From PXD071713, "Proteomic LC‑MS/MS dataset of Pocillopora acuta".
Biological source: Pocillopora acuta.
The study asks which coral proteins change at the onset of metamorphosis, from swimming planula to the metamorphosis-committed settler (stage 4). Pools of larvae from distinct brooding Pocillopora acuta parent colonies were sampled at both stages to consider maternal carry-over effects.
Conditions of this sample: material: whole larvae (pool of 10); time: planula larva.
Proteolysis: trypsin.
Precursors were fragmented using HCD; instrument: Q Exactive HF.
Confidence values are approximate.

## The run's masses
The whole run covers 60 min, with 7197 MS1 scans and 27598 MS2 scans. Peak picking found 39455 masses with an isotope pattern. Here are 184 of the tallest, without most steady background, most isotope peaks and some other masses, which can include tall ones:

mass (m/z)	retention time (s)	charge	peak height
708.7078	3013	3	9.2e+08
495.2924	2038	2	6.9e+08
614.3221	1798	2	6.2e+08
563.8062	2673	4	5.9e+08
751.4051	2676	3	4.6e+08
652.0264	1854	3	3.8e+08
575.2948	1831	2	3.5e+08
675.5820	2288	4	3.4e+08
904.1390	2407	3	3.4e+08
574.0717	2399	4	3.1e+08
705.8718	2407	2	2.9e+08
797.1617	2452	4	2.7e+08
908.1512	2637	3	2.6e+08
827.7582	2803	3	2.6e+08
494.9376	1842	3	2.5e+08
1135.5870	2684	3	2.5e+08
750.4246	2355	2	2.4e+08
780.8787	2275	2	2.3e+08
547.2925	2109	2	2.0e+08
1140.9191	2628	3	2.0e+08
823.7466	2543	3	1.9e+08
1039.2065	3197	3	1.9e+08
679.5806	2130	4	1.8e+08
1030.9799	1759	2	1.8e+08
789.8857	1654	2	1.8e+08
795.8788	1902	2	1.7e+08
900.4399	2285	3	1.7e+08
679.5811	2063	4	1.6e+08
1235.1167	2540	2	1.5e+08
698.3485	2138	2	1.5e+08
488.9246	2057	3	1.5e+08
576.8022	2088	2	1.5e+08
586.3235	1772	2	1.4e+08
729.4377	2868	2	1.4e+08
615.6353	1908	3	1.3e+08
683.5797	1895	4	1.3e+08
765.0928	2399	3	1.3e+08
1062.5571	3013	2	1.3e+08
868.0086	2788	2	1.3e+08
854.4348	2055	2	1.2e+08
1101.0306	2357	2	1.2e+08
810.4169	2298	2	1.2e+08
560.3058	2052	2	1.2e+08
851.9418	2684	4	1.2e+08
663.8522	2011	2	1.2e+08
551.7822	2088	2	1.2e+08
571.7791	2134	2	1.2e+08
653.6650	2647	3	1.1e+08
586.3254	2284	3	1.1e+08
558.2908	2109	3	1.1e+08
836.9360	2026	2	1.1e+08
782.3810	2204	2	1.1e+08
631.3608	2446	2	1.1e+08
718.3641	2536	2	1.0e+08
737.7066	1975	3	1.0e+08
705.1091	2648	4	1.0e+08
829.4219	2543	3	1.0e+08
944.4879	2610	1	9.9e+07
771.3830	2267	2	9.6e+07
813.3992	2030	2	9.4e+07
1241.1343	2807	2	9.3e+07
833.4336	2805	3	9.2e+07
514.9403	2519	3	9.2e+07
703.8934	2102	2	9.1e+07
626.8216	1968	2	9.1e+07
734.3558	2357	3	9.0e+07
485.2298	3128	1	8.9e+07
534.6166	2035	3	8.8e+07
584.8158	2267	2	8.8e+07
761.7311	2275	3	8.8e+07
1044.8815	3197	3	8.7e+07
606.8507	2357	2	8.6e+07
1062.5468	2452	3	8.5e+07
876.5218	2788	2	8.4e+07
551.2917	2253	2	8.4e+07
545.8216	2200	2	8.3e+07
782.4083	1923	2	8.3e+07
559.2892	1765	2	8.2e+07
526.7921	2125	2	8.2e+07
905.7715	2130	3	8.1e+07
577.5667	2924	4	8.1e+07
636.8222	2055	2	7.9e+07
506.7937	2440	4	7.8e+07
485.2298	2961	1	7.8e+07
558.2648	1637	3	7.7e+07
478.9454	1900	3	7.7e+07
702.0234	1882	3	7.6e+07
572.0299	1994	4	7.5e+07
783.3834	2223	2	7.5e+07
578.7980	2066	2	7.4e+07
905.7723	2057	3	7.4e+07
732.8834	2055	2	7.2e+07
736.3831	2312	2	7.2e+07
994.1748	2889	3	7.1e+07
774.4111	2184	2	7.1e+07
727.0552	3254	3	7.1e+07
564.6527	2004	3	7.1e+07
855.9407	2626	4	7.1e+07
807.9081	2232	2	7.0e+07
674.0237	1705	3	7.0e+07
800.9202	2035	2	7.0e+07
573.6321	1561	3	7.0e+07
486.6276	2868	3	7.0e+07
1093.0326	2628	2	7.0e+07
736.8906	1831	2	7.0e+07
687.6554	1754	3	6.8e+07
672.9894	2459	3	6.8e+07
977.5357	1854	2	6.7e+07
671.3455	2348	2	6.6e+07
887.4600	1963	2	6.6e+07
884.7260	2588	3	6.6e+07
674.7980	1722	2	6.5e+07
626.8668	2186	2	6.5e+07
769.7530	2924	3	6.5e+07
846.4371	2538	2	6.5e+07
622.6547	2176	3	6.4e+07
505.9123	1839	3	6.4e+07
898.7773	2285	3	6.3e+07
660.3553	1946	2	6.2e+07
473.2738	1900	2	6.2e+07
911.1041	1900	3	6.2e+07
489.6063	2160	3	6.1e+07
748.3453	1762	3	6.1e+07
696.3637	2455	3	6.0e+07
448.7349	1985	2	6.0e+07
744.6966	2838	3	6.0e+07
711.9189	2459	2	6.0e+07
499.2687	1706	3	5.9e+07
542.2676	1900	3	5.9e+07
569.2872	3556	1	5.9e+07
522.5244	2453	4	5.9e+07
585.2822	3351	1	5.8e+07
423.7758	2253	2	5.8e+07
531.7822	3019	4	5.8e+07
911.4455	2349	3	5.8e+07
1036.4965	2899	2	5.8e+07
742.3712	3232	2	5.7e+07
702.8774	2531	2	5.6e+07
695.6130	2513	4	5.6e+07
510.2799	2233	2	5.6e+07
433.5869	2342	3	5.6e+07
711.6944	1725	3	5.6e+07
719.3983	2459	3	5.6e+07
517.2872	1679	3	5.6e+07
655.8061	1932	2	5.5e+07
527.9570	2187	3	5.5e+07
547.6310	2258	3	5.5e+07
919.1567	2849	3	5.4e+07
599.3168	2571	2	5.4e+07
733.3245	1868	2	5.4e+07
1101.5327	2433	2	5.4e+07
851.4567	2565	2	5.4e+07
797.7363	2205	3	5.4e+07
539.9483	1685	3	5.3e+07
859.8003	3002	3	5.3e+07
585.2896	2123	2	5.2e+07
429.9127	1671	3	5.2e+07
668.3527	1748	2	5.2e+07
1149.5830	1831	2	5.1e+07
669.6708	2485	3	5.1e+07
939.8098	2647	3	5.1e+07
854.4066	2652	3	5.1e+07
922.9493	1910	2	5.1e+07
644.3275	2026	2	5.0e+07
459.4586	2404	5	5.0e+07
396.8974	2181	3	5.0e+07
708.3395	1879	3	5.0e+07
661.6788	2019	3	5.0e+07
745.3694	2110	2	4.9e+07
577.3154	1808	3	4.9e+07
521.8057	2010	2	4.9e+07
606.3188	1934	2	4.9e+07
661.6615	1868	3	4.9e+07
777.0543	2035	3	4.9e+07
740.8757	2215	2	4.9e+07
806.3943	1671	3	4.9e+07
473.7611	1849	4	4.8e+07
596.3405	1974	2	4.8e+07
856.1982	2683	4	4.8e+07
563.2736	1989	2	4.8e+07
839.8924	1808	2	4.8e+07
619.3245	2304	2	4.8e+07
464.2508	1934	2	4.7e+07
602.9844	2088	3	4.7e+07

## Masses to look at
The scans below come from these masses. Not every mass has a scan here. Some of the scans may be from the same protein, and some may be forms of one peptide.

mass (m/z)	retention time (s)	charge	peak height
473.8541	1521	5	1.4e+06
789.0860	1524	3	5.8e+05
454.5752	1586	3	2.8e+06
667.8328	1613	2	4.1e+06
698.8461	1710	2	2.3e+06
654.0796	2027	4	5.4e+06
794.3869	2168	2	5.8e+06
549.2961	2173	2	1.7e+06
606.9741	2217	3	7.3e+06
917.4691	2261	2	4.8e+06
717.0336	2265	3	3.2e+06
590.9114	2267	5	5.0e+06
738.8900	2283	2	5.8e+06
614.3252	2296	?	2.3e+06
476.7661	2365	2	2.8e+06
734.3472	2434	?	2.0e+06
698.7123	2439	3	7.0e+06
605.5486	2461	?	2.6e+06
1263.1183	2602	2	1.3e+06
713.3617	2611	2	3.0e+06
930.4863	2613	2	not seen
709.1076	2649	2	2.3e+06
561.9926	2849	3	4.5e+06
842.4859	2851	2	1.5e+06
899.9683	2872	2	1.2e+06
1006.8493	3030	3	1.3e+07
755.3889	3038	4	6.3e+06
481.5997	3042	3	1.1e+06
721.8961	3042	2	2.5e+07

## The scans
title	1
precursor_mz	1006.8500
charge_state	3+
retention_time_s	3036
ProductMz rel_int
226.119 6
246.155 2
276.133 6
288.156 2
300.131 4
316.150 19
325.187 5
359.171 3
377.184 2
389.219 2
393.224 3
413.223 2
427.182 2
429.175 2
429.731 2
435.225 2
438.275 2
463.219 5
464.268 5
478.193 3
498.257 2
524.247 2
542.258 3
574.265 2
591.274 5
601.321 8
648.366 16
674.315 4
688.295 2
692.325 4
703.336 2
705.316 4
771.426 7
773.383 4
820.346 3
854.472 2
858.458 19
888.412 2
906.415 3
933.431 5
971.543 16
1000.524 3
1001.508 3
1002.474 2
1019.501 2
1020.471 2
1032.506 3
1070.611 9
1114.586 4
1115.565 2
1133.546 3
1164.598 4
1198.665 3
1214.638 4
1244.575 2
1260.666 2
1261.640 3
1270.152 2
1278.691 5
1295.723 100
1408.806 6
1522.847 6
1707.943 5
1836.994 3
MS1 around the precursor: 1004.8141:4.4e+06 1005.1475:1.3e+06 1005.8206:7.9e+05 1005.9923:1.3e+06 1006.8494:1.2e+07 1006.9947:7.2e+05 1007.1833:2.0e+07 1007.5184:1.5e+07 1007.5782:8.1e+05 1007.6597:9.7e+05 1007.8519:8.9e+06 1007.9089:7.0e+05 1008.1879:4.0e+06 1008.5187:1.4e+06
Possible peptides:
* SDIFQTVDLYEGQNIPQVISGLHAFAR (prob. 0.99)
Protein: Transgelin (PMEA_00009078, A0AAU9WPK0, Pocillopora meandrina)
Peak identities:
- 1295.723: y12
- 858.458: y8
- 316.150: b3
- 971.543: y9
- 648.366: y12++
- 1070.611: y10
- 601.321: y5
- 771.426: y7
- 226.119: int PQ
- 276.133: int FQ
- 1522.847: y14
- 1408.806: y13
- 463.219: b4
- 1278.691: y12-NH3
- 464.268: y4
- 325.187: int NIP
- 1707.943: y16
- 591.274: b5
- 1114.586: y20++
- 674.315: b6-H2O
- 692.325: b6
- 1214.638: y22++
- 300.131: int GQN
- 773.383: b7-H2O
- 1198.665: y11
- 393.224: y3
- 359.171: int FQT-H2O
- 1001.508: b9-H2O
- 478.193: int YEGQ
- 906.415: b8
- 1000.524: y18++
- 1836.994: y17
- 288.156: a3
- 888.412: b8-H2O
- 246.155: y2
- 854.472: y16++
- 377.184: int FQT
- 429.175: int EGQN
- 1002.474: b9-NH3
- 1270.152: y23-NH3++
- 438.275: int IPQV
- 1019.501: b9
- 389.219: int IFQ
- 435.225: a4
- 429.731: y8++

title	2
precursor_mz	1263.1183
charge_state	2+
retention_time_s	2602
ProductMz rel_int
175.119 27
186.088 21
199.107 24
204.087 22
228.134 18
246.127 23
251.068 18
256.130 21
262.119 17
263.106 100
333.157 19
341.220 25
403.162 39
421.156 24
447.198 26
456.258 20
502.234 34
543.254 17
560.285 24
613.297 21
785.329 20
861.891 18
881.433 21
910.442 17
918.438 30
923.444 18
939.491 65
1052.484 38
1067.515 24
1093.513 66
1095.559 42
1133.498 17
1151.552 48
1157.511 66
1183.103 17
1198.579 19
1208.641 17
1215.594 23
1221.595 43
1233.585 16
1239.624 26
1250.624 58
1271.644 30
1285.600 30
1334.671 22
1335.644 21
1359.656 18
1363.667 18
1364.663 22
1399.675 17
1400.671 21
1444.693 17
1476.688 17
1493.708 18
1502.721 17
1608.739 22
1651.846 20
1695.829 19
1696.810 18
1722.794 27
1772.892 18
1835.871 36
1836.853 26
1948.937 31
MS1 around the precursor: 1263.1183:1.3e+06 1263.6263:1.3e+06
Possible peptides: no peptide assigned

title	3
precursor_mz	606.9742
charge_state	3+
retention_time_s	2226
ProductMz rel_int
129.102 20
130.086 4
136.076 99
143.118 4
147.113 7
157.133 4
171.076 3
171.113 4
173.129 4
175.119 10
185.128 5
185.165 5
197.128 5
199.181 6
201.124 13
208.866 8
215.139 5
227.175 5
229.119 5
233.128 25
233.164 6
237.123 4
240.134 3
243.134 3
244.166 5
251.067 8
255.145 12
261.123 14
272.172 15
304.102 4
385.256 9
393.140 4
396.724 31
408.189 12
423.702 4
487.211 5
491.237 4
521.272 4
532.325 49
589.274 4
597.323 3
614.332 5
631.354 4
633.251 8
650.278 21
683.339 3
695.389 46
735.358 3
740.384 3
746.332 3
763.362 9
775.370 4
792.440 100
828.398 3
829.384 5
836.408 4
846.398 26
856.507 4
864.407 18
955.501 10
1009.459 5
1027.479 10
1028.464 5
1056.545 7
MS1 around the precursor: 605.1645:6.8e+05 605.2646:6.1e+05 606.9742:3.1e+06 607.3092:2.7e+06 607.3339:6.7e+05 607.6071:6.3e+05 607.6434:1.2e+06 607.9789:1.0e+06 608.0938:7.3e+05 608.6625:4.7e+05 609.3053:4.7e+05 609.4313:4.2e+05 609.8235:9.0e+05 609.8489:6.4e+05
Possible peptides:
* KEDNYLTYPYFIPR (prob. 0.75)
* another sequence or form (prob. 0.25)
Peak identities:
- 792.440: y6
- 136.076: Imm-Y
- 532.325: y4
- 695.389: y5
- 396.724: y6++
- 846.398: b7-H2O
- 233.128: int YP-CO
- 650.278: b5
- 864.407: b7
- 272.172: y2
- 261.123: int YP
- 255.145: y2-NH3
- 408.189: int PYF
- 175.119: y1
- 1027.479: b8
- 955.501: y7
- 763.362: b6
- 385.256: y3
- 633.251: b5-NH3
- 1056.545: y8
- 197.128: int LT-H2O
- 487.211: b4
- 215.139: int LT
- 1009.459: b8-H2O
- 423.702: b7-H2O++
- 393.140: int DNY
- 521.272: int PYFI
- 746.332: b6-NH3
- 240.134: b2-H2O

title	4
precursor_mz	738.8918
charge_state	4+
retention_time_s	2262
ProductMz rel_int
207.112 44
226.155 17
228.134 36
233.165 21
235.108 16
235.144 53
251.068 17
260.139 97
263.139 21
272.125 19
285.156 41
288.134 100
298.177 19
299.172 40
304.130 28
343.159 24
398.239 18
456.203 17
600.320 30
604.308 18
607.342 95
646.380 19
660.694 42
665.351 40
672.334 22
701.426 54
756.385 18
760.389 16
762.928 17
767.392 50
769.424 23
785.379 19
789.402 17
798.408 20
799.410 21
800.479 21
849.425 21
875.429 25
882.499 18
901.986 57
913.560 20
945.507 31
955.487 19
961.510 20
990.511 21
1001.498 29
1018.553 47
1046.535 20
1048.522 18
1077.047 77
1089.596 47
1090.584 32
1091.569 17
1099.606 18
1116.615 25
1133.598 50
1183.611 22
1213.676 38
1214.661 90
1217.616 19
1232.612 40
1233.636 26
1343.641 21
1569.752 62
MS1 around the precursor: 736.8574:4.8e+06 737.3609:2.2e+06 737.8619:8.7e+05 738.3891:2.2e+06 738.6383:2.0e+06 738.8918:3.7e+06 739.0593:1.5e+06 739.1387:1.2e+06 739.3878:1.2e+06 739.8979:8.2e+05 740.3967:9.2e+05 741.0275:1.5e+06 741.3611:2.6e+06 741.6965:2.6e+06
Possible peptides:
* TWINAVLGGEVLKPEPDQKDFHESLK selected as M+2 (prob. 0.85)
* another sequence or form (prob. 0.15)
Protein: Transgelin (PMEA_00009078, A0AAU9WPK0, Pocillopora meandrina)
Peak identities:
- 288.134: b2
- 260.139: a2
- 1077.047: y19++
- 1569.752: y13
- 901.986: b17-NH3++
- 1133.598: y20++
- 285.156: int NAV
- 299.172: int INA
- 228.134: int LGG
- 875.429: y7
- 343.159: int GGEV
- 672.334: y11++
- 1343.641: y11
- 849.425: y14++
- 785.379: y13++
- 955.487: y16++
- 1048.522: y18++
- 398.239: int INAV
- 604.308: y15+++
- 760.389: y6

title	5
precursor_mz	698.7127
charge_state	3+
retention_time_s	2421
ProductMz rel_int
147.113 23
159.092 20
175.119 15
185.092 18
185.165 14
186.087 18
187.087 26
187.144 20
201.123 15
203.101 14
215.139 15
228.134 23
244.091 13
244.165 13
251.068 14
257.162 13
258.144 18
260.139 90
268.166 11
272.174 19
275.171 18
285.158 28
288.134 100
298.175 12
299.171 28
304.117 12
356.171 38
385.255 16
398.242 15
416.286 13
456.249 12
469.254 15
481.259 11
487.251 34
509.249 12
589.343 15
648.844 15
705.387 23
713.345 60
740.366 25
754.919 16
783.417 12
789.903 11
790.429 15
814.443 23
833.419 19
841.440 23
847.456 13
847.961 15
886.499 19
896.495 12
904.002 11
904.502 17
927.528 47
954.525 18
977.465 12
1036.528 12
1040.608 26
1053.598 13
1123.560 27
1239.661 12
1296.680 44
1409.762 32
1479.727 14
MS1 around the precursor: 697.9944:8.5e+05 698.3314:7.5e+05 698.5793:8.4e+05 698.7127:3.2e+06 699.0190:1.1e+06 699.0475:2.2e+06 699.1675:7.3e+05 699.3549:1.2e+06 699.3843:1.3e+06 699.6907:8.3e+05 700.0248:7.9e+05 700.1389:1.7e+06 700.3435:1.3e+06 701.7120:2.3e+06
Possible peptides:
* TWINAVLGGEVLKPEPDQK (prob. 0.99)
Protein: Transgelin (PMEA_00009078, A0AAU9WPK0, Pocillopora meandrina)
Peak identities:
- 288.134: b2
- 260.139: a2
- 713.345: y6
- 1296.680: y12
- 487.251: y4
- 1409.762: y13
- 285.158: int NAV
- 299.171: int INA
- 187.087: y3-NH3++
- 841.440: y7
- 705.387: y13++
- 228.134: int IN
- 147.113: y1
- 159.092: Imm-W
- 258.144: y2-NH3
- 275.171: y2
- 186.087: int NA
- 954.525: y8
- 904.502: y17++ iso1
- 754.919: y14++
- 847.961: y16++ iso1
- 469.254: y8-NH3++
- 398.242: int INAV
- 648.844: y12++
- 257.162: y2-H2O
- 244.091: int DQ
- 847.456: y16++
- 1053.598: y9
- 1239.661: y11
- 904.002: y17++

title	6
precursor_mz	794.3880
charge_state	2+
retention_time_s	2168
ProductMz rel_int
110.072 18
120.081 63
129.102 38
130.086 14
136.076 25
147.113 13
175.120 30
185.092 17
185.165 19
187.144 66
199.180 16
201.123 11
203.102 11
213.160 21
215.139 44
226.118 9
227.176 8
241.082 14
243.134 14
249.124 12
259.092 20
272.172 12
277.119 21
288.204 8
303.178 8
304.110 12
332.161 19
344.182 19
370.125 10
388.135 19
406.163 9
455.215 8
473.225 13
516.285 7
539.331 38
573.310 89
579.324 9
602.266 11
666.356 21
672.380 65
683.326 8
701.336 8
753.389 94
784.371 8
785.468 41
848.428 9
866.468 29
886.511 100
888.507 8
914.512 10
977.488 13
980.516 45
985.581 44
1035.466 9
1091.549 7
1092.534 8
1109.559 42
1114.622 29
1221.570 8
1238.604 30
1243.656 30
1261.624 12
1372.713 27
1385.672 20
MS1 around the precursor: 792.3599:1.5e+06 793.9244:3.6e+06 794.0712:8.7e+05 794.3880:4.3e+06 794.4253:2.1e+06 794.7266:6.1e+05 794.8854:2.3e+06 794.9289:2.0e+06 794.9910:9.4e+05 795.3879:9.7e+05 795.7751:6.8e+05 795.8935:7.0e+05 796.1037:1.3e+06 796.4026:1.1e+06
Possible peptides:
* TTFEENISSYLQR (prob. 0.99)
Protein: Uncharacterized protein (PMEA_00033781, A0AAU9W4K4, Pocillopora meandrina)
Peak identities:
- 753.389: y6
- 120.081: Imm-F
- 980.516: y8
- 1109.559: y9
- 175.120: y1
- 1238.604: y10
- 866.468: y7
- 136.076: Imm-Y
- 666.356: y5
- 1385.672: y11
- 332.161: b3-H2O
- 185.092: b2-H2O
- 203.102: b2
- 579.324: y4
- 406.163: int FEE
- 303.178: y2
- 1221.570: y10-NH3
- 1092.534: y9-NH3
- 1091.549: y9-H2O
Likely also present: TLEEEVTLVGNNLR/2 at m/z 793.92, with b2 215.139, y2 288.204, b3 344.182, b4 473.225, y4 516.285, y5 573.310, b5 602.266, y6 672.380, b6 701.336, y7 785.468, y8 886.511, y9 985.581, y10 1114.622, y11 1243.656, y12 1372.713

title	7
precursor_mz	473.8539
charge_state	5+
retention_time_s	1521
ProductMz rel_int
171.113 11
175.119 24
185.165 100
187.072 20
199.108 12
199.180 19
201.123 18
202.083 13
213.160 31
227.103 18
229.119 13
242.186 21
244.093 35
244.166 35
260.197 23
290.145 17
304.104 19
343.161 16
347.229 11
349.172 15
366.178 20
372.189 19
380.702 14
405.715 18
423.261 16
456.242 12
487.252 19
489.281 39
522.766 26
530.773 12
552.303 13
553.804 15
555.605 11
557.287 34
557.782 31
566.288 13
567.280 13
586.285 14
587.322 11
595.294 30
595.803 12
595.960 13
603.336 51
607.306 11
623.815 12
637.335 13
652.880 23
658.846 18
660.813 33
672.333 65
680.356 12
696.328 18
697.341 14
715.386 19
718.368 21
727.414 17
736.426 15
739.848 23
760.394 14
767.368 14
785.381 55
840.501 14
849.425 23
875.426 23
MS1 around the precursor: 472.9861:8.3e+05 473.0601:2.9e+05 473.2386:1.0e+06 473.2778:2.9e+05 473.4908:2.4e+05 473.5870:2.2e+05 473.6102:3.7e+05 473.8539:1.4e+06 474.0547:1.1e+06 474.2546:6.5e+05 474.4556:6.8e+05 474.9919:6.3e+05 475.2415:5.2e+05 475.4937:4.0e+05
Possible peptides:
* VLGGEVLKPEPDQKDFHESLK (prob. 0.99)
Protein: Transgelin (PMEA_00009078, A0AAU9WPK0, Pocillopora meandrina)
Peak identities:
- 185.165: a2
- 672.333: y11++
- 785.381: y13++
- 244.093: int GGE
- 557.287: y9-H2O++
- 213.160: b2
- 557.782: y9-NH3++
- 849.425: y14++
- 875.426: y7
- 260.197: y2
- 718.368: y19+++
- 242.186: a3
- 372.189: y6-NH3++
- 343.161: int GGEV
- 760.394: y6
- 380.702: y6++
- 637.335: y16+++
- 566.288: y9++
- 623.815: y10++
- 456.242: b5
- 680.356: y17+++
- 347.229: y3

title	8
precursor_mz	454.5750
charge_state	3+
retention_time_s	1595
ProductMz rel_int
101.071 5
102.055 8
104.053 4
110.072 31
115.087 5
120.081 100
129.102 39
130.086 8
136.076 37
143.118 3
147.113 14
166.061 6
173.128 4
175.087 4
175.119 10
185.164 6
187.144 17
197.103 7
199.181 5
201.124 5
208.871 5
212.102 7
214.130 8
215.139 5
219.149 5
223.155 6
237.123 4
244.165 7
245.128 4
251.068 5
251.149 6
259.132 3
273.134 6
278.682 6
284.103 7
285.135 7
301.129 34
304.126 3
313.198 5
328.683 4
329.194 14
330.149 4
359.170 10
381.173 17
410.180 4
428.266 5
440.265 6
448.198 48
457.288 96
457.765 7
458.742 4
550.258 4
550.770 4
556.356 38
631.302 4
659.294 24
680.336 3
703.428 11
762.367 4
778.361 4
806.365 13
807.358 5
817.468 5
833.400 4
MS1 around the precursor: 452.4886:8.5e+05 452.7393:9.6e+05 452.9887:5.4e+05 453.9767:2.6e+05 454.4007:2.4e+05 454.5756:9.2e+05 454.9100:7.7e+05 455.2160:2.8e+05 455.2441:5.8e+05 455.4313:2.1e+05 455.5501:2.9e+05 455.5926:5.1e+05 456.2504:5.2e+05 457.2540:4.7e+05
Possible peptides:
* YHFPNFVGRPK (prob. 0.99)
Protein: Alpha-centractin (PMEA_00009760, A0AAU9WQK0, Pocillopora meandrina)
Peak identities:
- 120.081: Imm-F
- 457.288: y4
- 448.198: b3
- 129.102: y1-H2O
- 556.356: y5
- 136.076: Imm-Y
- 301.129: b2
- 110.072: Imm-H
- 659.294: b5
- 147.113: y1
- 806.365: b6
- 703.428: y6
- 359.170: int FPN
- 130.086: y1-NH3
- 214.130: int GR
- 285.135: int HF
- 244.165: y2
- 457.765: y8++
- 212.102: int PN
- 278.682: y5++
- 440.265: y4-NH3
- 313.198: int VGR
- 817.468: y7
- 330.149: b5++
- 631.302: a5
- 550.770: b9-H2O++
- 245.128: int FP

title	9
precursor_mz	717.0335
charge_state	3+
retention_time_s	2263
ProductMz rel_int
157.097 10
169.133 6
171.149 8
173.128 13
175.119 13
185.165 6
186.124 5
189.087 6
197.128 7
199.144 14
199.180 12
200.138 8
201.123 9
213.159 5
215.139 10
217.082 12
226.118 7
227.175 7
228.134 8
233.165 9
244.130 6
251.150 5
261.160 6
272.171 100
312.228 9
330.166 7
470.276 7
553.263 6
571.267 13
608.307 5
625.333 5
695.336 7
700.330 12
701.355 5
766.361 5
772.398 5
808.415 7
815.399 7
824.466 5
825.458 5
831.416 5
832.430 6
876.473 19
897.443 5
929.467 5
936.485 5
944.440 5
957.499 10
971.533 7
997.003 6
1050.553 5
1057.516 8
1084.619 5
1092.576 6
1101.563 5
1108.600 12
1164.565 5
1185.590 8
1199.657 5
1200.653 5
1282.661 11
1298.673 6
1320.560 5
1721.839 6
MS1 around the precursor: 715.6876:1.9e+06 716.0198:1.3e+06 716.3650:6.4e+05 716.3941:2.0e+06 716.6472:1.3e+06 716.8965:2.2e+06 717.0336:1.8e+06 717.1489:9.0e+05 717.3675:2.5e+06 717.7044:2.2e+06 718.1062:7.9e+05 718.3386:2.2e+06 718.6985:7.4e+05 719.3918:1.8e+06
Possible peptides:
* GVSLEDLHLQLENSNLDPR (prob. 0.99)
Protein: Valine--tRNA ligase (pdam_00000132, A0A3M6UWS4, Pocillopora damicornis)
Peak identities:
- 272.171: y2
- 175.119: y1
- 157.097: b2
- 1057.516: y9
- 1185.590: y10
- 330.166: int SLE
- 226.118: b3-H2O
- 815.399: y7
- 244.130: b3
- 1298.673: y11
- 997.003: y17++
- 832.430: y14++
- 1092.576: b10
- 944.440: y8
- 701.355: y6

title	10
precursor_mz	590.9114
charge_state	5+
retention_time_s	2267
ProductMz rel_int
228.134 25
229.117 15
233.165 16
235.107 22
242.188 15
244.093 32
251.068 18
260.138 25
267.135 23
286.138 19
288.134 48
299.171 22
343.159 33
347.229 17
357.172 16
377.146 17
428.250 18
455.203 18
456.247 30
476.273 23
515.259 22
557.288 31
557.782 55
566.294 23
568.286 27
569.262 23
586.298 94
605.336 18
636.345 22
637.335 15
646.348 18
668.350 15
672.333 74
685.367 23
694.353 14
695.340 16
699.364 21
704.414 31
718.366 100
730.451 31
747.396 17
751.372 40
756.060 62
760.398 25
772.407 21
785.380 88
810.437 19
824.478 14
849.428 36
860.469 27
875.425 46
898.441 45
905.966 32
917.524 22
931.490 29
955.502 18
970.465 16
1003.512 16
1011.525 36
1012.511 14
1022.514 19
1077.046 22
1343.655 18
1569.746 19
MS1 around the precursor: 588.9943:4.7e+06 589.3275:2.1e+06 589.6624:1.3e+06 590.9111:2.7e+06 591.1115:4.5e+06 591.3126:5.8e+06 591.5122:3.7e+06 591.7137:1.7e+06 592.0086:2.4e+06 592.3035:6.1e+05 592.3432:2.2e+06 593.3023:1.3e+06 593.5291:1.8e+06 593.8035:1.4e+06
Compared with scan 7, the neutral mass is about 585.29 Da heavier. Recurring here: that scan's y6, y7, y9++, y11++, y13++, y14++, y16+++ and y19+++.
Possible peptides:
* TWINAVLGGEVLKPEPDQKDFHESLK (prob. 0.99)
Protein: Transgelin (PMEA_00009078, A0AAU9WPK0, Pocillopora meandrina)
Peak identities:
- 718.366: y19+++
- 586.298: b5
- 785.380: y13++
- 672.333: y11++
- 756.060: y20+++
- 557.782: y9-NH3++
- 288.134: b2
- 875.425: y7
- 849.428: y14++
- 343.159: int GGEV
- 244.093: int DQ
- 905.966: y15++
- 557.288: y9-H2O++
- 568.286: b5-H2O
- 260.138: a2
- 760.398: y6
- 228.134: int IN
- 685.367: b6
- 566.294: y9++
- 476.273: y4
- 515.259: b4
- 1077.046: y19++
- 299.171: int INA
- 699.364: y18+++
- 1569.746: y13
- 286.138: int GEV
- 955.502: y16++
- 1343.655: y11
- 347.229: y3
- 1003.512: y8
- 242.188: y2-H2O
- 229.117: int EV
- 637.335: y16+++

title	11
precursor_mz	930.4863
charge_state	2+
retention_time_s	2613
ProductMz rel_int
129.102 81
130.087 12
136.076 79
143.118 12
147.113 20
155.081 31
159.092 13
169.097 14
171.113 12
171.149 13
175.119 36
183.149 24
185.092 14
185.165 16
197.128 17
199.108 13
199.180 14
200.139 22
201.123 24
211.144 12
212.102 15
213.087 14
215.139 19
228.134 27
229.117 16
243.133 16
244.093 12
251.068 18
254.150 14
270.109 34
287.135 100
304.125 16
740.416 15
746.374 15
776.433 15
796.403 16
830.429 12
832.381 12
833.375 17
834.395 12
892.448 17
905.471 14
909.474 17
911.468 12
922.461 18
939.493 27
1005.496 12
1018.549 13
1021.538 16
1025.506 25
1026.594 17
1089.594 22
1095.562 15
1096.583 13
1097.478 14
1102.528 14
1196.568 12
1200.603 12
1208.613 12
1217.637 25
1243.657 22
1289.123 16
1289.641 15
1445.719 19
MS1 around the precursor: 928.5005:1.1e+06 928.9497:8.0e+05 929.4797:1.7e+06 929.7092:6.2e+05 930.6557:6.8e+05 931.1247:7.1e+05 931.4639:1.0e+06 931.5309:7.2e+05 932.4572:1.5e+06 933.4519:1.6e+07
Possible peptides:
* NIAEDVQALESLSQVSR selected as M+1 (prob. 0.85)
* another sequence or form (prob. 0.15)
Protein: ABC transporter domain-containing protein (pdam_00009276, A0A3M6TU43, Pocillopora damicornis)
Peak identities:
- 175.119: y1
- 228.134: b2
- 1217.637: y11
- 200.139: a2
- 1089.594: y10
- 776.433: y7
- 905.471: y8
- 1018.549: y9
- 1200.603: y11-NH3

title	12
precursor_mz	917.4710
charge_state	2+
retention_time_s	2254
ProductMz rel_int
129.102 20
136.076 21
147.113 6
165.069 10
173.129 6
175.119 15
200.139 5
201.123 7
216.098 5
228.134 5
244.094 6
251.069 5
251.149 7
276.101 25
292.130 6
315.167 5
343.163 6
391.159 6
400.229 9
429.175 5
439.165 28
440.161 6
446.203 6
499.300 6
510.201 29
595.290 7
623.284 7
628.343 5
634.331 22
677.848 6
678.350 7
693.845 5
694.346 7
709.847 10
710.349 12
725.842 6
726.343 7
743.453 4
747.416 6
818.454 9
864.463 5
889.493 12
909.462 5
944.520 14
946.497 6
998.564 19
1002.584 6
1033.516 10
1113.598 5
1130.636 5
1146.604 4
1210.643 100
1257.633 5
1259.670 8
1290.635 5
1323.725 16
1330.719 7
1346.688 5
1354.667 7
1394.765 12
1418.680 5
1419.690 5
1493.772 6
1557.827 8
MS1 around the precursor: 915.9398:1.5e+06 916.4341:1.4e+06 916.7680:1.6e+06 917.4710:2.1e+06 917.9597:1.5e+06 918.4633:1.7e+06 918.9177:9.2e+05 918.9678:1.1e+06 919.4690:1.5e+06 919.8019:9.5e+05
Possible peptides:
* M(+15.99)QYALPDGSILEVGPAR selected as M+1 (prob. 0.99)
Protein: Alpha-centractin (PMEA_00009760, A0AAU9WQK0, Pocillopora meandrina)
Peak identities:
- 1210.643: y12
- 510.201: b4
- 439.165: b3
- 276.101: b2
- 136.076: Imm-Y
- 998.564: y10
- 1323.725: y13
- 175.119: y1
- 1394.765: y14
- 400.229: y4
- 1557.827: y15
- 595.290: a5
- 623.284: b5
- 201.123: int SI
- 446.203: b4-CH4SO
- 292.130: int QY
- 173.129: int SI-CO
- 499.300: y5
- 628.343: y6
- 1113.598: y11

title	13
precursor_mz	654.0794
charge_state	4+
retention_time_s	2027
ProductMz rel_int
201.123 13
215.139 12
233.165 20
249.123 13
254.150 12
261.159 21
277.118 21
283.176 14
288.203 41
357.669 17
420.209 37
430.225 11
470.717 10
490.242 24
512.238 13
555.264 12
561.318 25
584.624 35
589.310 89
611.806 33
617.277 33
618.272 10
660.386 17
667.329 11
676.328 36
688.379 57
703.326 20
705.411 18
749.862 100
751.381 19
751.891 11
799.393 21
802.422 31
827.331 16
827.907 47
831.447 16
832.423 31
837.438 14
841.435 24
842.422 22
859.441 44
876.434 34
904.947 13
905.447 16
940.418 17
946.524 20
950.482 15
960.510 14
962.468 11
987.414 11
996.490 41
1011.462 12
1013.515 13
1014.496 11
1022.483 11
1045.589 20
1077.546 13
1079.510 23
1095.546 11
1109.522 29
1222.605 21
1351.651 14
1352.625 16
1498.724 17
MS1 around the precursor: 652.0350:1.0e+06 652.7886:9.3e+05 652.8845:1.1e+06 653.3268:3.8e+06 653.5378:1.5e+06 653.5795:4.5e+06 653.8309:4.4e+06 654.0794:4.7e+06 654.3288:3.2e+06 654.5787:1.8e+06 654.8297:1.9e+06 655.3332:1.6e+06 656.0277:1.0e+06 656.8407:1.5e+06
Possible peptides:
* DHLHGGPPETADIEALKNEVSDLR (prob. 0.90)
Protein: EGF-like domain-containing protein (pdam_00010740, A0A3M6UXV8, Pocillopora damicornis)
Peak identities:
- 288.203: y2
- 617.277: b6
- 832.423: y7
- 357.669: b7++
- 940.418: b9
- 950.482: y17++
- 960.510: y8
- 837.438: y15++
- 512.238: b10-H2O++
- 470.717: b9++

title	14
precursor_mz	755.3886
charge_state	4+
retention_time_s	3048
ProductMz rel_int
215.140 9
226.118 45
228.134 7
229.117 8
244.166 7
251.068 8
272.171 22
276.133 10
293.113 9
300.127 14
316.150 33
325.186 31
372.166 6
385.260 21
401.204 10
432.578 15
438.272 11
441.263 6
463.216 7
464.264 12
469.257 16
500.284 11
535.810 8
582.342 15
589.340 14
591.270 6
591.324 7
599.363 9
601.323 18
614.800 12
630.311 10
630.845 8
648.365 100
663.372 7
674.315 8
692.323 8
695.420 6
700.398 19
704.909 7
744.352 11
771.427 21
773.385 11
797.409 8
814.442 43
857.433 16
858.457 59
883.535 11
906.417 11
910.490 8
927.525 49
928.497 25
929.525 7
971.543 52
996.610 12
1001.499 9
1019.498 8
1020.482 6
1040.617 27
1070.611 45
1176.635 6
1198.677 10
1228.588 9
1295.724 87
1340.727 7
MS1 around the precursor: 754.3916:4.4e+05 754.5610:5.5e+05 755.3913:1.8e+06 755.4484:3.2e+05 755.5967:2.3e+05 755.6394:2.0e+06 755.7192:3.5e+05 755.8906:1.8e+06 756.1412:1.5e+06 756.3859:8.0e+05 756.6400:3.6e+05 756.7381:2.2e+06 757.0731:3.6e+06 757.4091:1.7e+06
Same neutral mass as scan 1, at another charge and at about the same time. The peaks in common include scan 1's y5, y7, y8, y9, y10, y11, y12 and y12++.
Possible peptides:
* SDIFQTVDLYEGQNIPQVISGLHAFAR (prob. 0.99)
Protein: Transgelin (PMEA_00009078, A0AAU9WPK0, Pocillopora meandrina)
Peak identities:
- 648.365: y12++
- 1295.724: y12
- 858.457: y8
- 971.543: y9
- 1070.611: y10
- 226.118: int PQ
- 316.150: b3
- 325.186: int NIP
- 771.427: y7
- 601.323: y5
- 469.257: int LHAF
- 432.578: y12+++
- 464.264: y4
- 906.417: b8
- 438.272: int IPQV
- 773.385: b7-H2O
- 276.133: int FQ
- 1198.677: y11
- 1001.499: b9-H2O
- 293.113: int YE
- 1019.498: b9
- 674.315: b6-H2O
- 535.810: y10++
- 692.323: b6
- 229.117: int DI
- 910.490: y17-NH3++
- 463.216: b4
- 704.909: y13++
- 228.134: int NI
- 591.324: y11-NH3++
- 591.270: b5

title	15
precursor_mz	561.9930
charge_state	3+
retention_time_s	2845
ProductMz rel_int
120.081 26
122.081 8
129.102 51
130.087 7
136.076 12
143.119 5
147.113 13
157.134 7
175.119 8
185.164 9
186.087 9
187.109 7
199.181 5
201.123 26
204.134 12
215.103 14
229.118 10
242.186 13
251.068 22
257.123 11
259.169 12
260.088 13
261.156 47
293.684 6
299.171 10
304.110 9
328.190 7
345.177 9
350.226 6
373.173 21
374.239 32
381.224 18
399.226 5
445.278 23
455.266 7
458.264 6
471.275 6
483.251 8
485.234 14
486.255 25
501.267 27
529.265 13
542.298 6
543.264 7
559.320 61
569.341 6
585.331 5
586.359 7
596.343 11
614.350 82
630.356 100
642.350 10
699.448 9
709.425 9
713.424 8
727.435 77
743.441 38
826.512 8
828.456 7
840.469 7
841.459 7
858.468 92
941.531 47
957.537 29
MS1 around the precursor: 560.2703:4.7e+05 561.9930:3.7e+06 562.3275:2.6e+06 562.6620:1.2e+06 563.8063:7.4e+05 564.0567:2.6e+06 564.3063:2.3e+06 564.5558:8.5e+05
Possible peptides:
* LKSGDILVDLANALGGK (prob. 0.99)
Protein: Transgelin (PMEA_00009078, A0AAU9WPK0, Pocillopora meandrina)
Peak identities:
- 630.356: y7
- 858.468: y9
- 614.350: b6
- 727.435: b7
- 559.320: y6
- 129.102: y1-H2O
- 261.156: y3
- 941.531: b9
- 743.441: y8
- 374.239: y4
- 957.537: y10
- 501.267: b5
- 201.123: int DI-CO
- 445.278: y5
- 373.173: int SGDI
- 215.103: int VD
- 242.186: b2
- 147.113: y1
- 260.088: int SGD
- 204.134: y2
- 257.123: int ANA
- 596.343: b6-H2O
- 229.118: int DI
- 299.171: int LAN
- 709.425: b7-H2O
- 186.087: int AN
- 130.087: y1-NH3
- 328.190: int LVD
- 187.109: y2-NH3
- 586.359: a6
- 542.298: y6-NH3
- 399.226: int GDIL

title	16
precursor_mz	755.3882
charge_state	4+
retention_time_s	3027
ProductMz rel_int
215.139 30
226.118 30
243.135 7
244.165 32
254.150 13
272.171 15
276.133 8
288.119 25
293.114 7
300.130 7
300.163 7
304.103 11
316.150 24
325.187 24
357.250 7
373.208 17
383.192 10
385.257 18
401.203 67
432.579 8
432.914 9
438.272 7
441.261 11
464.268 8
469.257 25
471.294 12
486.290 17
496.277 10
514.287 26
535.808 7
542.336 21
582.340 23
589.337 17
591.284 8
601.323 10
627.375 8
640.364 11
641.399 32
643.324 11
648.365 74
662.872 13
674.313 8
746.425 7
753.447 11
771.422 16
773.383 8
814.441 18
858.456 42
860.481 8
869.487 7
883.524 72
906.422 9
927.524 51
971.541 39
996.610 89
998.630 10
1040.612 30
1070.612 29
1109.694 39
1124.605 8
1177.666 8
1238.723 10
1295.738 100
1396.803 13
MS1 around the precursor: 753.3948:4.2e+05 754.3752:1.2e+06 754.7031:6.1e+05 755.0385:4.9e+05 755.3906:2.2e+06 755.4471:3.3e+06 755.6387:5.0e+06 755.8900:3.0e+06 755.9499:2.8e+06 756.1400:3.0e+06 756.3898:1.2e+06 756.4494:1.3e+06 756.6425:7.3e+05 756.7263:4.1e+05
Same precursor as scan 14 and at about the same time. Recurring here: scan 14's y7, y8, y9, y10, y10++, y12, y12++ and y12+++.
Possible peptides:
* SDIFQTVDLYEGQNIPQVISGLHAFAR (prob. 0.90)
Protein: Transgelin (PMEA_00009078, A0AAU9WPK0, Pocillopora meandrina)
Peak identities:
- 1295.738: y12
- 648.365: y12++
- 858.456: y8
- 971.541: y9
- 1070.612: y10
- 469.257: int LHAF
- 325.187: int NIP
- 316.150: b3
- 771.422: y7
- 601.323: y5
- 906.422: b8
- 432.914: y12+++ iso1
- 773.383: b7-H2O
- 432.579: y12+++
- 464.268: y4
- 674.313: b6-H2O
- 591.284: b5
- 535.808: y10++
- 300.130: int GQN
- 438.272: int IPQV
Likely also present: ITGEILEIVANLPK/2 at m/z 755.45, with b2 215.139, y2 244.165, y3 357.250, b4 401.203, y4 471.294, b5 514.287, b6 627.375, y6 641.399, y8 883.524, y9 996.610, y10 1109.694, y13 1396.803

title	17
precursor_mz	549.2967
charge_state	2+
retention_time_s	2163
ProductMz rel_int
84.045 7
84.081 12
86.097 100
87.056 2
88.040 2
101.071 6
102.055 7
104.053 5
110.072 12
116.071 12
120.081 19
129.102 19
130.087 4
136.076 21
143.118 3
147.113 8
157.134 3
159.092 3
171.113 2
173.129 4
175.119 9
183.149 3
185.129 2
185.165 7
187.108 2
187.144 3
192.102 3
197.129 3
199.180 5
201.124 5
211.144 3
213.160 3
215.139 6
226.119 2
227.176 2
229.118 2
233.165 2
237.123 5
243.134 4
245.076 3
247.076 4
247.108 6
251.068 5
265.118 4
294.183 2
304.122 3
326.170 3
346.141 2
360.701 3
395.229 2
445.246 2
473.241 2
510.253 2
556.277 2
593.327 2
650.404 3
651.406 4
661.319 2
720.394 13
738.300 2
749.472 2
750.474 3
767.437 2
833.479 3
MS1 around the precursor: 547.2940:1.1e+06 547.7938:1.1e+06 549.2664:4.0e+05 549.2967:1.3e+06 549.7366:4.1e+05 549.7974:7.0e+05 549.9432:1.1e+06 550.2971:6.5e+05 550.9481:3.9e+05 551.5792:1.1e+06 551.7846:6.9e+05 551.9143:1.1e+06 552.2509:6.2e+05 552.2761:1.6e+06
Possible peptides:
* YTIPLDFTK (prob. 0.98)
Protein: Aminopeptidase (pdam_00010511, A0A3M6V5C9, Pocillopora damicornis)
Peak identities:
- 86.097: Imm-L/I
- 136.076: Imm-Y
- 120.081: Imm-F
- 129.102: y1-H2O
- 720.394: y6
- 84.081: Imm-K-NH3
- 147.113: y1
- 215.139: int TI
- 247.108: b2-H2O
- 237.123: a2
- 201.124: int LD-CO
- 265.118: b2
- 130.087: y1-NH3
- 187.144: int TI-CO
- 183.149: int IP-CO
- 326.170: int PLD
- 197.129: int TI-H2O
- 360.701: y6++
- 211.144: int IP
- 833.479: y7
- 510.253: y4
- 229.118: int LD
- 473.241: int PLDF
- 395.229: y3
- 88.040: Imm-D

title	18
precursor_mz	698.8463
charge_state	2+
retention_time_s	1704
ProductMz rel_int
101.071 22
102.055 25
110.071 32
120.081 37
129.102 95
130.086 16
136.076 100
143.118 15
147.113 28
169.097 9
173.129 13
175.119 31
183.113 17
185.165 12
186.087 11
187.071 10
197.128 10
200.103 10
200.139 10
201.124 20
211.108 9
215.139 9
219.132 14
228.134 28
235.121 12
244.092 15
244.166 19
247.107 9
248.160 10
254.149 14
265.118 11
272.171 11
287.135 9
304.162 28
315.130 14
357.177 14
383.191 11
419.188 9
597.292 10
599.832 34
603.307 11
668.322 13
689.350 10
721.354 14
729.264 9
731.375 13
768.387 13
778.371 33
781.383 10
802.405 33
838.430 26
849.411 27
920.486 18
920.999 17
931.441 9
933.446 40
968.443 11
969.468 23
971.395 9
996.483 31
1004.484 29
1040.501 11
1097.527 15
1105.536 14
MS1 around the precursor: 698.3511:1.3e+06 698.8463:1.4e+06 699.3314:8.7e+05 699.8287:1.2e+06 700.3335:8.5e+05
Possible peptides:
* LNEAMGIADYATK (prob. 0.90)
Protein: Valine--tRNA ligase (pdam_00000132, A0A3M6UWS4, Pocillopora damicornis)
Peak identities:
- 136.076: Imm-Y
- 129.102: y1-H2O
- 147.113: y1
- 228.134: b2
- 838.430: y8
- 102.055: Imm-E
- 969.468: y9
- 130.086: y1-NH3
- 357.177: b3
- 315.130: int NEA
- 668.322: y6
- 1040.501: y10
- 248.160: y2
- 597.292: y5
- 200.139: a2
- 211.108: b2-NH3

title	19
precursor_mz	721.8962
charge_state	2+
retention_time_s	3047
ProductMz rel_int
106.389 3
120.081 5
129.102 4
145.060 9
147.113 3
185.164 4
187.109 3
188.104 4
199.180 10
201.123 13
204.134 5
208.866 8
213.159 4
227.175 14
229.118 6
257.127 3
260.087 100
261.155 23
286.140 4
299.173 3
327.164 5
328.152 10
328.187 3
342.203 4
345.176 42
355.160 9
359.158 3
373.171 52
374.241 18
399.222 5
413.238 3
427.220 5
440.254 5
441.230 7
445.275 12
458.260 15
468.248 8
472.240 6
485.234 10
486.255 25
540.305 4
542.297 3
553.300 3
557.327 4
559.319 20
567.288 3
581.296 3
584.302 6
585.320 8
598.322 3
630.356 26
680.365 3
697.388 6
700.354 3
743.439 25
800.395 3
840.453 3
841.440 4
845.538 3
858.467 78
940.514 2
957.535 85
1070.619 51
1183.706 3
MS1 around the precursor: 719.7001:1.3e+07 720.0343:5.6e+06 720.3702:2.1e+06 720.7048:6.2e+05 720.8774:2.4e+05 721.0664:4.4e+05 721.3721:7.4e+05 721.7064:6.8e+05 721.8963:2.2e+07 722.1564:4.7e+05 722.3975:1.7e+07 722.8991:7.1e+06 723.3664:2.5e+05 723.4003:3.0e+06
Against scan 15, this peptide measures about 241.18 Da lighter. Shared peaks include that scan's y3, y4, y5, y6, y7, y8, y9 and y10. Shifted by that mass: scan 15's b5 to 260.087 (b3 here), b6 to 373.171 (b4 here), b7 to 486.255 (b5 here), b9 to 700.354 (b7 here).
Possible peptides:
* SGDILVDLANALGGK (prob. 0.99)
Protein: Transgelin (PMEA_00009078, A0AAU9WPK0, Pocillopora meandrina)
Peak identities:
- 260.087: b3
- 957.535: y10
- 858.467: y9
- 373.171: b4
- 1070.619: y11
- 345.176: a4
- 630.356: y7
- 486.255: b5
- 743.439: y8
- 261.155: y3
- 559.319: y6
- 374.241: y4
- 458.260: a5
- 227.175: int IL
- 201.123: int DI-CO
- 445.275: y5
- 199.180: int IL-CO
- 355.160: b4-H2O
- 145.060: b2
- 468.248: b5-H2O
- 585.320: b6
- 229.118: int DI
- 399.222: int GDIL
- 204.134: y2
- 213.159: int LV
- 185.164: int LV-CO
- 129.102: y1-H2O
- 841.440: y9-NH3
- 342.203: int DIL
- 286.140: int GDI
- 557.327: a6
- 1183.706: y12
- 328.187: int LVD
- 700.354: b7
- 147.113: y1
- 840.453: y9-H2O
- 542.297: y6-NH3
- 299.173: int LAN
- 187.109: y2-NH3
- 940.514: y10-NH3

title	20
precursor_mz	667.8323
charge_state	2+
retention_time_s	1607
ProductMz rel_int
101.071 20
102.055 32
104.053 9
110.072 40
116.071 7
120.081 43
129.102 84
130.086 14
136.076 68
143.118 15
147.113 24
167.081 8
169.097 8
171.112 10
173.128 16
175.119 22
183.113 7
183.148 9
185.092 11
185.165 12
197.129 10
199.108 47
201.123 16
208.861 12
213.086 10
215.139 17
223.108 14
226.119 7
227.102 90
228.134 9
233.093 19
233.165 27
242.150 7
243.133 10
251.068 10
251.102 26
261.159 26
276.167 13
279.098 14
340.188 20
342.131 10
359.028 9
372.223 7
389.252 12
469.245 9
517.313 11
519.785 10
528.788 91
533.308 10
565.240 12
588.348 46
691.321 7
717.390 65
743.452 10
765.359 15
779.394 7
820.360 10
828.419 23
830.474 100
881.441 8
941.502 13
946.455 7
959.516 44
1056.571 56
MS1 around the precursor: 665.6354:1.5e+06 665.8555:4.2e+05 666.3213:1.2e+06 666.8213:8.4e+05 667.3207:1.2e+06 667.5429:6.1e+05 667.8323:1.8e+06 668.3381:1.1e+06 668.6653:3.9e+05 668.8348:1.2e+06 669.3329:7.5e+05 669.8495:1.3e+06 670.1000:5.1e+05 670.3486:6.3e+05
Possible peptides:
* YDPELEAQIRT (prob. 0.99)
Protein: Transgelin (PMEA_00009078, A0AAU9WPK0, Pocillopora meandrina)
Peak identities:
- 830.474: y7
- 528.788: y9++
- 227.102: int PE
- 136.076: Imm-Y
- 717.390: y6
- 1056.571: y9
- 199.108: int PE-CO
- 588.348: y5
- 959.516: y8
- 102.055: y1-H2O
- 251.102: a2
- 340.188: int PEL
- 101.071: Imm-Q
- 215.139: int EL-CO
- 279.098: b2
- 276.167: y2
- 941.502: y8-H2O
- 389.252: y3
- 517.313: y4
- 185.092: int DP-CO
- 342.131: int DPE
- 243.133: int EL
- 213.086: int DP
- 519.785: y9-H2O++
- 242.150: int QI
- 372.223: y3-NH3

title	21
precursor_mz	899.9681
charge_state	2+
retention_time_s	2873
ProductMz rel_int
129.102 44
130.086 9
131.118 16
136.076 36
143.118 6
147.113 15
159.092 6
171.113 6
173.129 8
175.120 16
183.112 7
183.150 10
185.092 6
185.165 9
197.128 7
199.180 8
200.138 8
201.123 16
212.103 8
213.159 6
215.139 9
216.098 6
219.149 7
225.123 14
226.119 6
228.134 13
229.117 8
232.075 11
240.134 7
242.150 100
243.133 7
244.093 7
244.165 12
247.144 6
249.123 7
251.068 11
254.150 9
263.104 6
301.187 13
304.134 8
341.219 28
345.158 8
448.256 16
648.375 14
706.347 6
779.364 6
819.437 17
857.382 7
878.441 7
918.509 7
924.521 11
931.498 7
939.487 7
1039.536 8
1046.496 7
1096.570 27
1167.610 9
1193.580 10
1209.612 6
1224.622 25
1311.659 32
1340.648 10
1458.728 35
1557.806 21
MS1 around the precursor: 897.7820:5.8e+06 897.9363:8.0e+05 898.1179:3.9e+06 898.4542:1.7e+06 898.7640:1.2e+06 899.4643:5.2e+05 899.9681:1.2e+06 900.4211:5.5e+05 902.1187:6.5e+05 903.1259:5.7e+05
Possible peptides:
* IQVFSGAGDYLSLFGPK (prob. 0.99)
Protein: SMP-30/Gluconolactonase/LRE-like region domain-containing protein (pdam_00018157, A0A3M6UZF9, Pocillopora damicornis)
Peak identities:
- 242.150: b2
- 129.102: y1-H2O
- 136.076: Imm-Y
- 1458.728: y14
- 1311.659: y13
- 341.219: b3
- 1096.570: y10
- 1224.622: y12
- 1557.806: y15
- 201.123: int LS
- 448.256: y4
- 147.113: y1
- 225.123: b2-NH3
- 648.375: y6
- 228.134: int QV
- 301.187: y3
- 244.165: y2
- 924.521: y8
- 1167.610: y11
- 130.086: y1-NH3
- 1039.536: y9
- 200.138: int QV-CO
- 173.129: int LS-CO
- 219.149: int VF-CO
- 183.112: int LS-H2O
- 244.093: int AGD
- 216.098: int SGA
- 247.144: int VF

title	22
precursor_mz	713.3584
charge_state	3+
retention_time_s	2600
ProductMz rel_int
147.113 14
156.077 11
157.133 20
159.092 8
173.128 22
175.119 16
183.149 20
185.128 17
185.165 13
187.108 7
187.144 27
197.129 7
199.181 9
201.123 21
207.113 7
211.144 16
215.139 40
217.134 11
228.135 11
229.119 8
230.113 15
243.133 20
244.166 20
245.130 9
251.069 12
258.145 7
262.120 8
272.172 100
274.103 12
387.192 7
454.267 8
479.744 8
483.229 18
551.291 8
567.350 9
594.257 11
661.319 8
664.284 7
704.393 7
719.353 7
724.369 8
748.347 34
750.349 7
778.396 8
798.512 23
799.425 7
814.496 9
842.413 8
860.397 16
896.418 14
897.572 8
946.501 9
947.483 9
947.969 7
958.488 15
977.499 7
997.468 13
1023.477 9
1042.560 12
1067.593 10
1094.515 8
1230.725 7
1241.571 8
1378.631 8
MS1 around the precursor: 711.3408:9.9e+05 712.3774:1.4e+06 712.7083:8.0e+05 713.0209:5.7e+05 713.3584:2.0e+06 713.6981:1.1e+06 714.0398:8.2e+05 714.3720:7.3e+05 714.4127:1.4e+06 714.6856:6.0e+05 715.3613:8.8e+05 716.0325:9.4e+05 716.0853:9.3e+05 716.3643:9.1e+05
Possible peptides:
* IEFGVLVHFAYPVEGSDEK selected as M+2 (prob. 0.90)
Protein: Valine--tRNA ligase (pdam_00000132, A0A3M6UWS4, Pocillopora damicornis)
Peak identities:
- 215.139: a2
- 243.133: b2
- 860.397: y8
- 147.113: y1
- 1042.560: b9
- 947.483: y17++
- 1023.477: y9
- 1094.515: y10
- 1241.571: y11
- 1378.631: y12
- 258.145: y2-H2O
- 664.284: y6

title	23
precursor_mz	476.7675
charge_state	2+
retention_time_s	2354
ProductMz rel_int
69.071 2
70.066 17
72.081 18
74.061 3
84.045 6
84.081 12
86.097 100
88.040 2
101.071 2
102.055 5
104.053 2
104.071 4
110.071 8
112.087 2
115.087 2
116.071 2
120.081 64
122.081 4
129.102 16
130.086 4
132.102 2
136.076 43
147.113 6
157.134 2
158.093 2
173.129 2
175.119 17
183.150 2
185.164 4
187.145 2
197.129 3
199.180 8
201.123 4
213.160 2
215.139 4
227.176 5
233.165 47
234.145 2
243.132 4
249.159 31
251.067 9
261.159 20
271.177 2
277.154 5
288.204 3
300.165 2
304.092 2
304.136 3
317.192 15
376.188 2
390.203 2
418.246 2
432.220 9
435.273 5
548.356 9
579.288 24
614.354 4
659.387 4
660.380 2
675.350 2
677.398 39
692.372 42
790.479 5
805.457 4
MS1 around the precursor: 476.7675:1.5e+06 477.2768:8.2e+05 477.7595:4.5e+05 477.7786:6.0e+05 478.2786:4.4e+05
Possible peptides:
* FLLFDAAR (prob. 0.99)
Protein: SMP-30/Gluconolactonase/LRE-like region domain-containing protein (pdam_00018157, A0A3M6UZF9, Pocillopora damicornis)
Peak identities:
- 86.097: Imm-L/I
- 120.081: Imm-F
- 233.165: a2
- 692.372: y6
- 579.288: y5
- 261.159: b2
- 175.119: y1
- 317.192: y3
- 432.220: y4
- 199.180: int LL-CO
- 227.176: int LL
- 805.457: y7
- 158.093: y1-NH3
- 376.188: int LFD
- 88.040: Imm-D
- 112.087: Imm-R-NH3
- 300.165: y3-NH3
- 675.350: y6-NH3
Likely also present: YIELFLR/2 at m/z 477.28, with b2 277.154, y2 288.204, y3 435.273, y4 548.356, y5 677.398, y6 790.479

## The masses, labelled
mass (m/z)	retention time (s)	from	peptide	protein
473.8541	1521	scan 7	VLGGEVLKPEPDQKDFHESLK	Transgelin (A0AAU9WPK0)
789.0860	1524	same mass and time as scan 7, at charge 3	VLGGEVLKPEPDQKDFHESLK	Transgelin (A0AAU9WPK0)
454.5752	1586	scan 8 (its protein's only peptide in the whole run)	YHFPNFVGRPK	Alpha-centractin (A0AAU9WQK0) (rests on one peptide)
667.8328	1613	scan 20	YDPELEAQIRT	Transgelin (A0AAU9WPK0)
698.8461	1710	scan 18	LNEAMGIADYATK	Valine--tRNA ligase (A0A3M6UWS4)
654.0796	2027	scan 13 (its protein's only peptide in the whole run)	DHLHGGPPETADIEALKNEVSDLR	EGF-like domain-containing protein (A0A3M6UXV8) (rests on one peptide)
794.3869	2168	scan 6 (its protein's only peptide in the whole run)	TTFEENISSYLQR	Uncharacterized protein (A0AAU9W4K4) (rests on one peptide)
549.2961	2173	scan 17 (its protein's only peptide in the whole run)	YTIPLDFTK	Aminopeptidase (A0A3M6V5C9) (rests on one peptide)
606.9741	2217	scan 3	KEDNYLTYPYFIPR (uncertain)	-
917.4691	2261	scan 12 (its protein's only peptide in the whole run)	M(+15.99)QYALPDGSILEVGPAR selected as M+1	Alpha-centractin (A0AAU9WQK0) (rests on one peptide)
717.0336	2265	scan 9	GVSLEDLHLQLENSNLDPR	Valine--tRNA ligase (A0A3M6UWS4)
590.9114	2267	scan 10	TWINAVLGGEVLKPEPDQKDFHESLK	Transgelin (A0AAU9WPK0)
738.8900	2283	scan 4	TWINAVLGGEVLKPEPDQKDFHESLK selected as M+2	Transgelin (A0AAU9WPK0)
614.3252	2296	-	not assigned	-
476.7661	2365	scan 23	FLLFDAAR	SMP-30/Gluconolactonase/LRE-like region domain-containing protein (A0A3M6UZF9)
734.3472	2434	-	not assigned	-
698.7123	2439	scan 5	TWINAVLGGEVLKPEPDQK	Transgelin (A0AAU9WPK0)
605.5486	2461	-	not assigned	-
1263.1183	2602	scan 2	not assigned	-
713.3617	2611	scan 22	IEFGVLVHFAYPVEGSDEK selected as M+2	Valine--tRNA ligase (A0A3M6UWS4)
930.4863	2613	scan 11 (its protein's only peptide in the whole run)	NIAEDVQALESLSQVSR selected as M+1	ABC transporter domain-containing protein (A0A3M6TU43) (rests on one peptide)
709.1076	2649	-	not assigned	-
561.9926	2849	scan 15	LKSGDILVDLANALGGK	Transgelin (A0AAU9WPK0)
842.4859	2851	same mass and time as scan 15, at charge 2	LKSGDILVDLANALGGK	Transgelin (A0AAU9WPK0)
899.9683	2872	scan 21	IQVFSGAGDYLSLFGPK	SMP-30/Gluconolactonase/LRE-like region domain-containing protein (A0A3M6UZF9)
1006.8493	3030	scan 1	SDIFQTVDLYEGQNIPQVISGLHAFAR	Transgelin (A0AAU9WPK0)
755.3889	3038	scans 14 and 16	SDIFQTVDLYEGQNIPQVISGLHAFAR	Transgelin (A0AAU9WPK0)
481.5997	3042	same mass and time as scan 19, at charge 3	SGDILVDLANALGGK	Transgelin (A0AAU9WPK0)
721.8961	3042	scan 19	SGDILVDLANALGGK	Transgelin (A0AAU9WPK0)

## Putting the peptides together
- Scans 1, 4, 5, 7, 10, 14, 15, 16, 19 and 20: 7 peptides of Transgelin (PMEA_00009078, A0AAU9WPK0, Pocillopora meandrina). These scans cover residues 34-84 and 115-141 of its 207 residues.
- Scans 8 and 12: 2 peptides of Alpha-centractin (PMEA_00009760, A0AAU9WQK0, Pocillopora meandrina). These scans cover residues 33-43 and 239-255 of its 376 residues.
- Scans 9, 18 and 22: 3 peptides of Valine--tRNA ligase (pdam_00000132, A0A3M6UWS4, Pocillopora damicornis). These scans cover residues 346-364, 719-737 and 1043-1055 of its 1089 residues.
- Scans 21 and 23: 2 peptides of SMP-30/Gluconolactonase/LRE-like region domain-containing protein (pdam_00018157, A0A3M6UZF9, Pocillopora damicornis). These scans cover residues 396-412 and 418-425 of its 490 residues.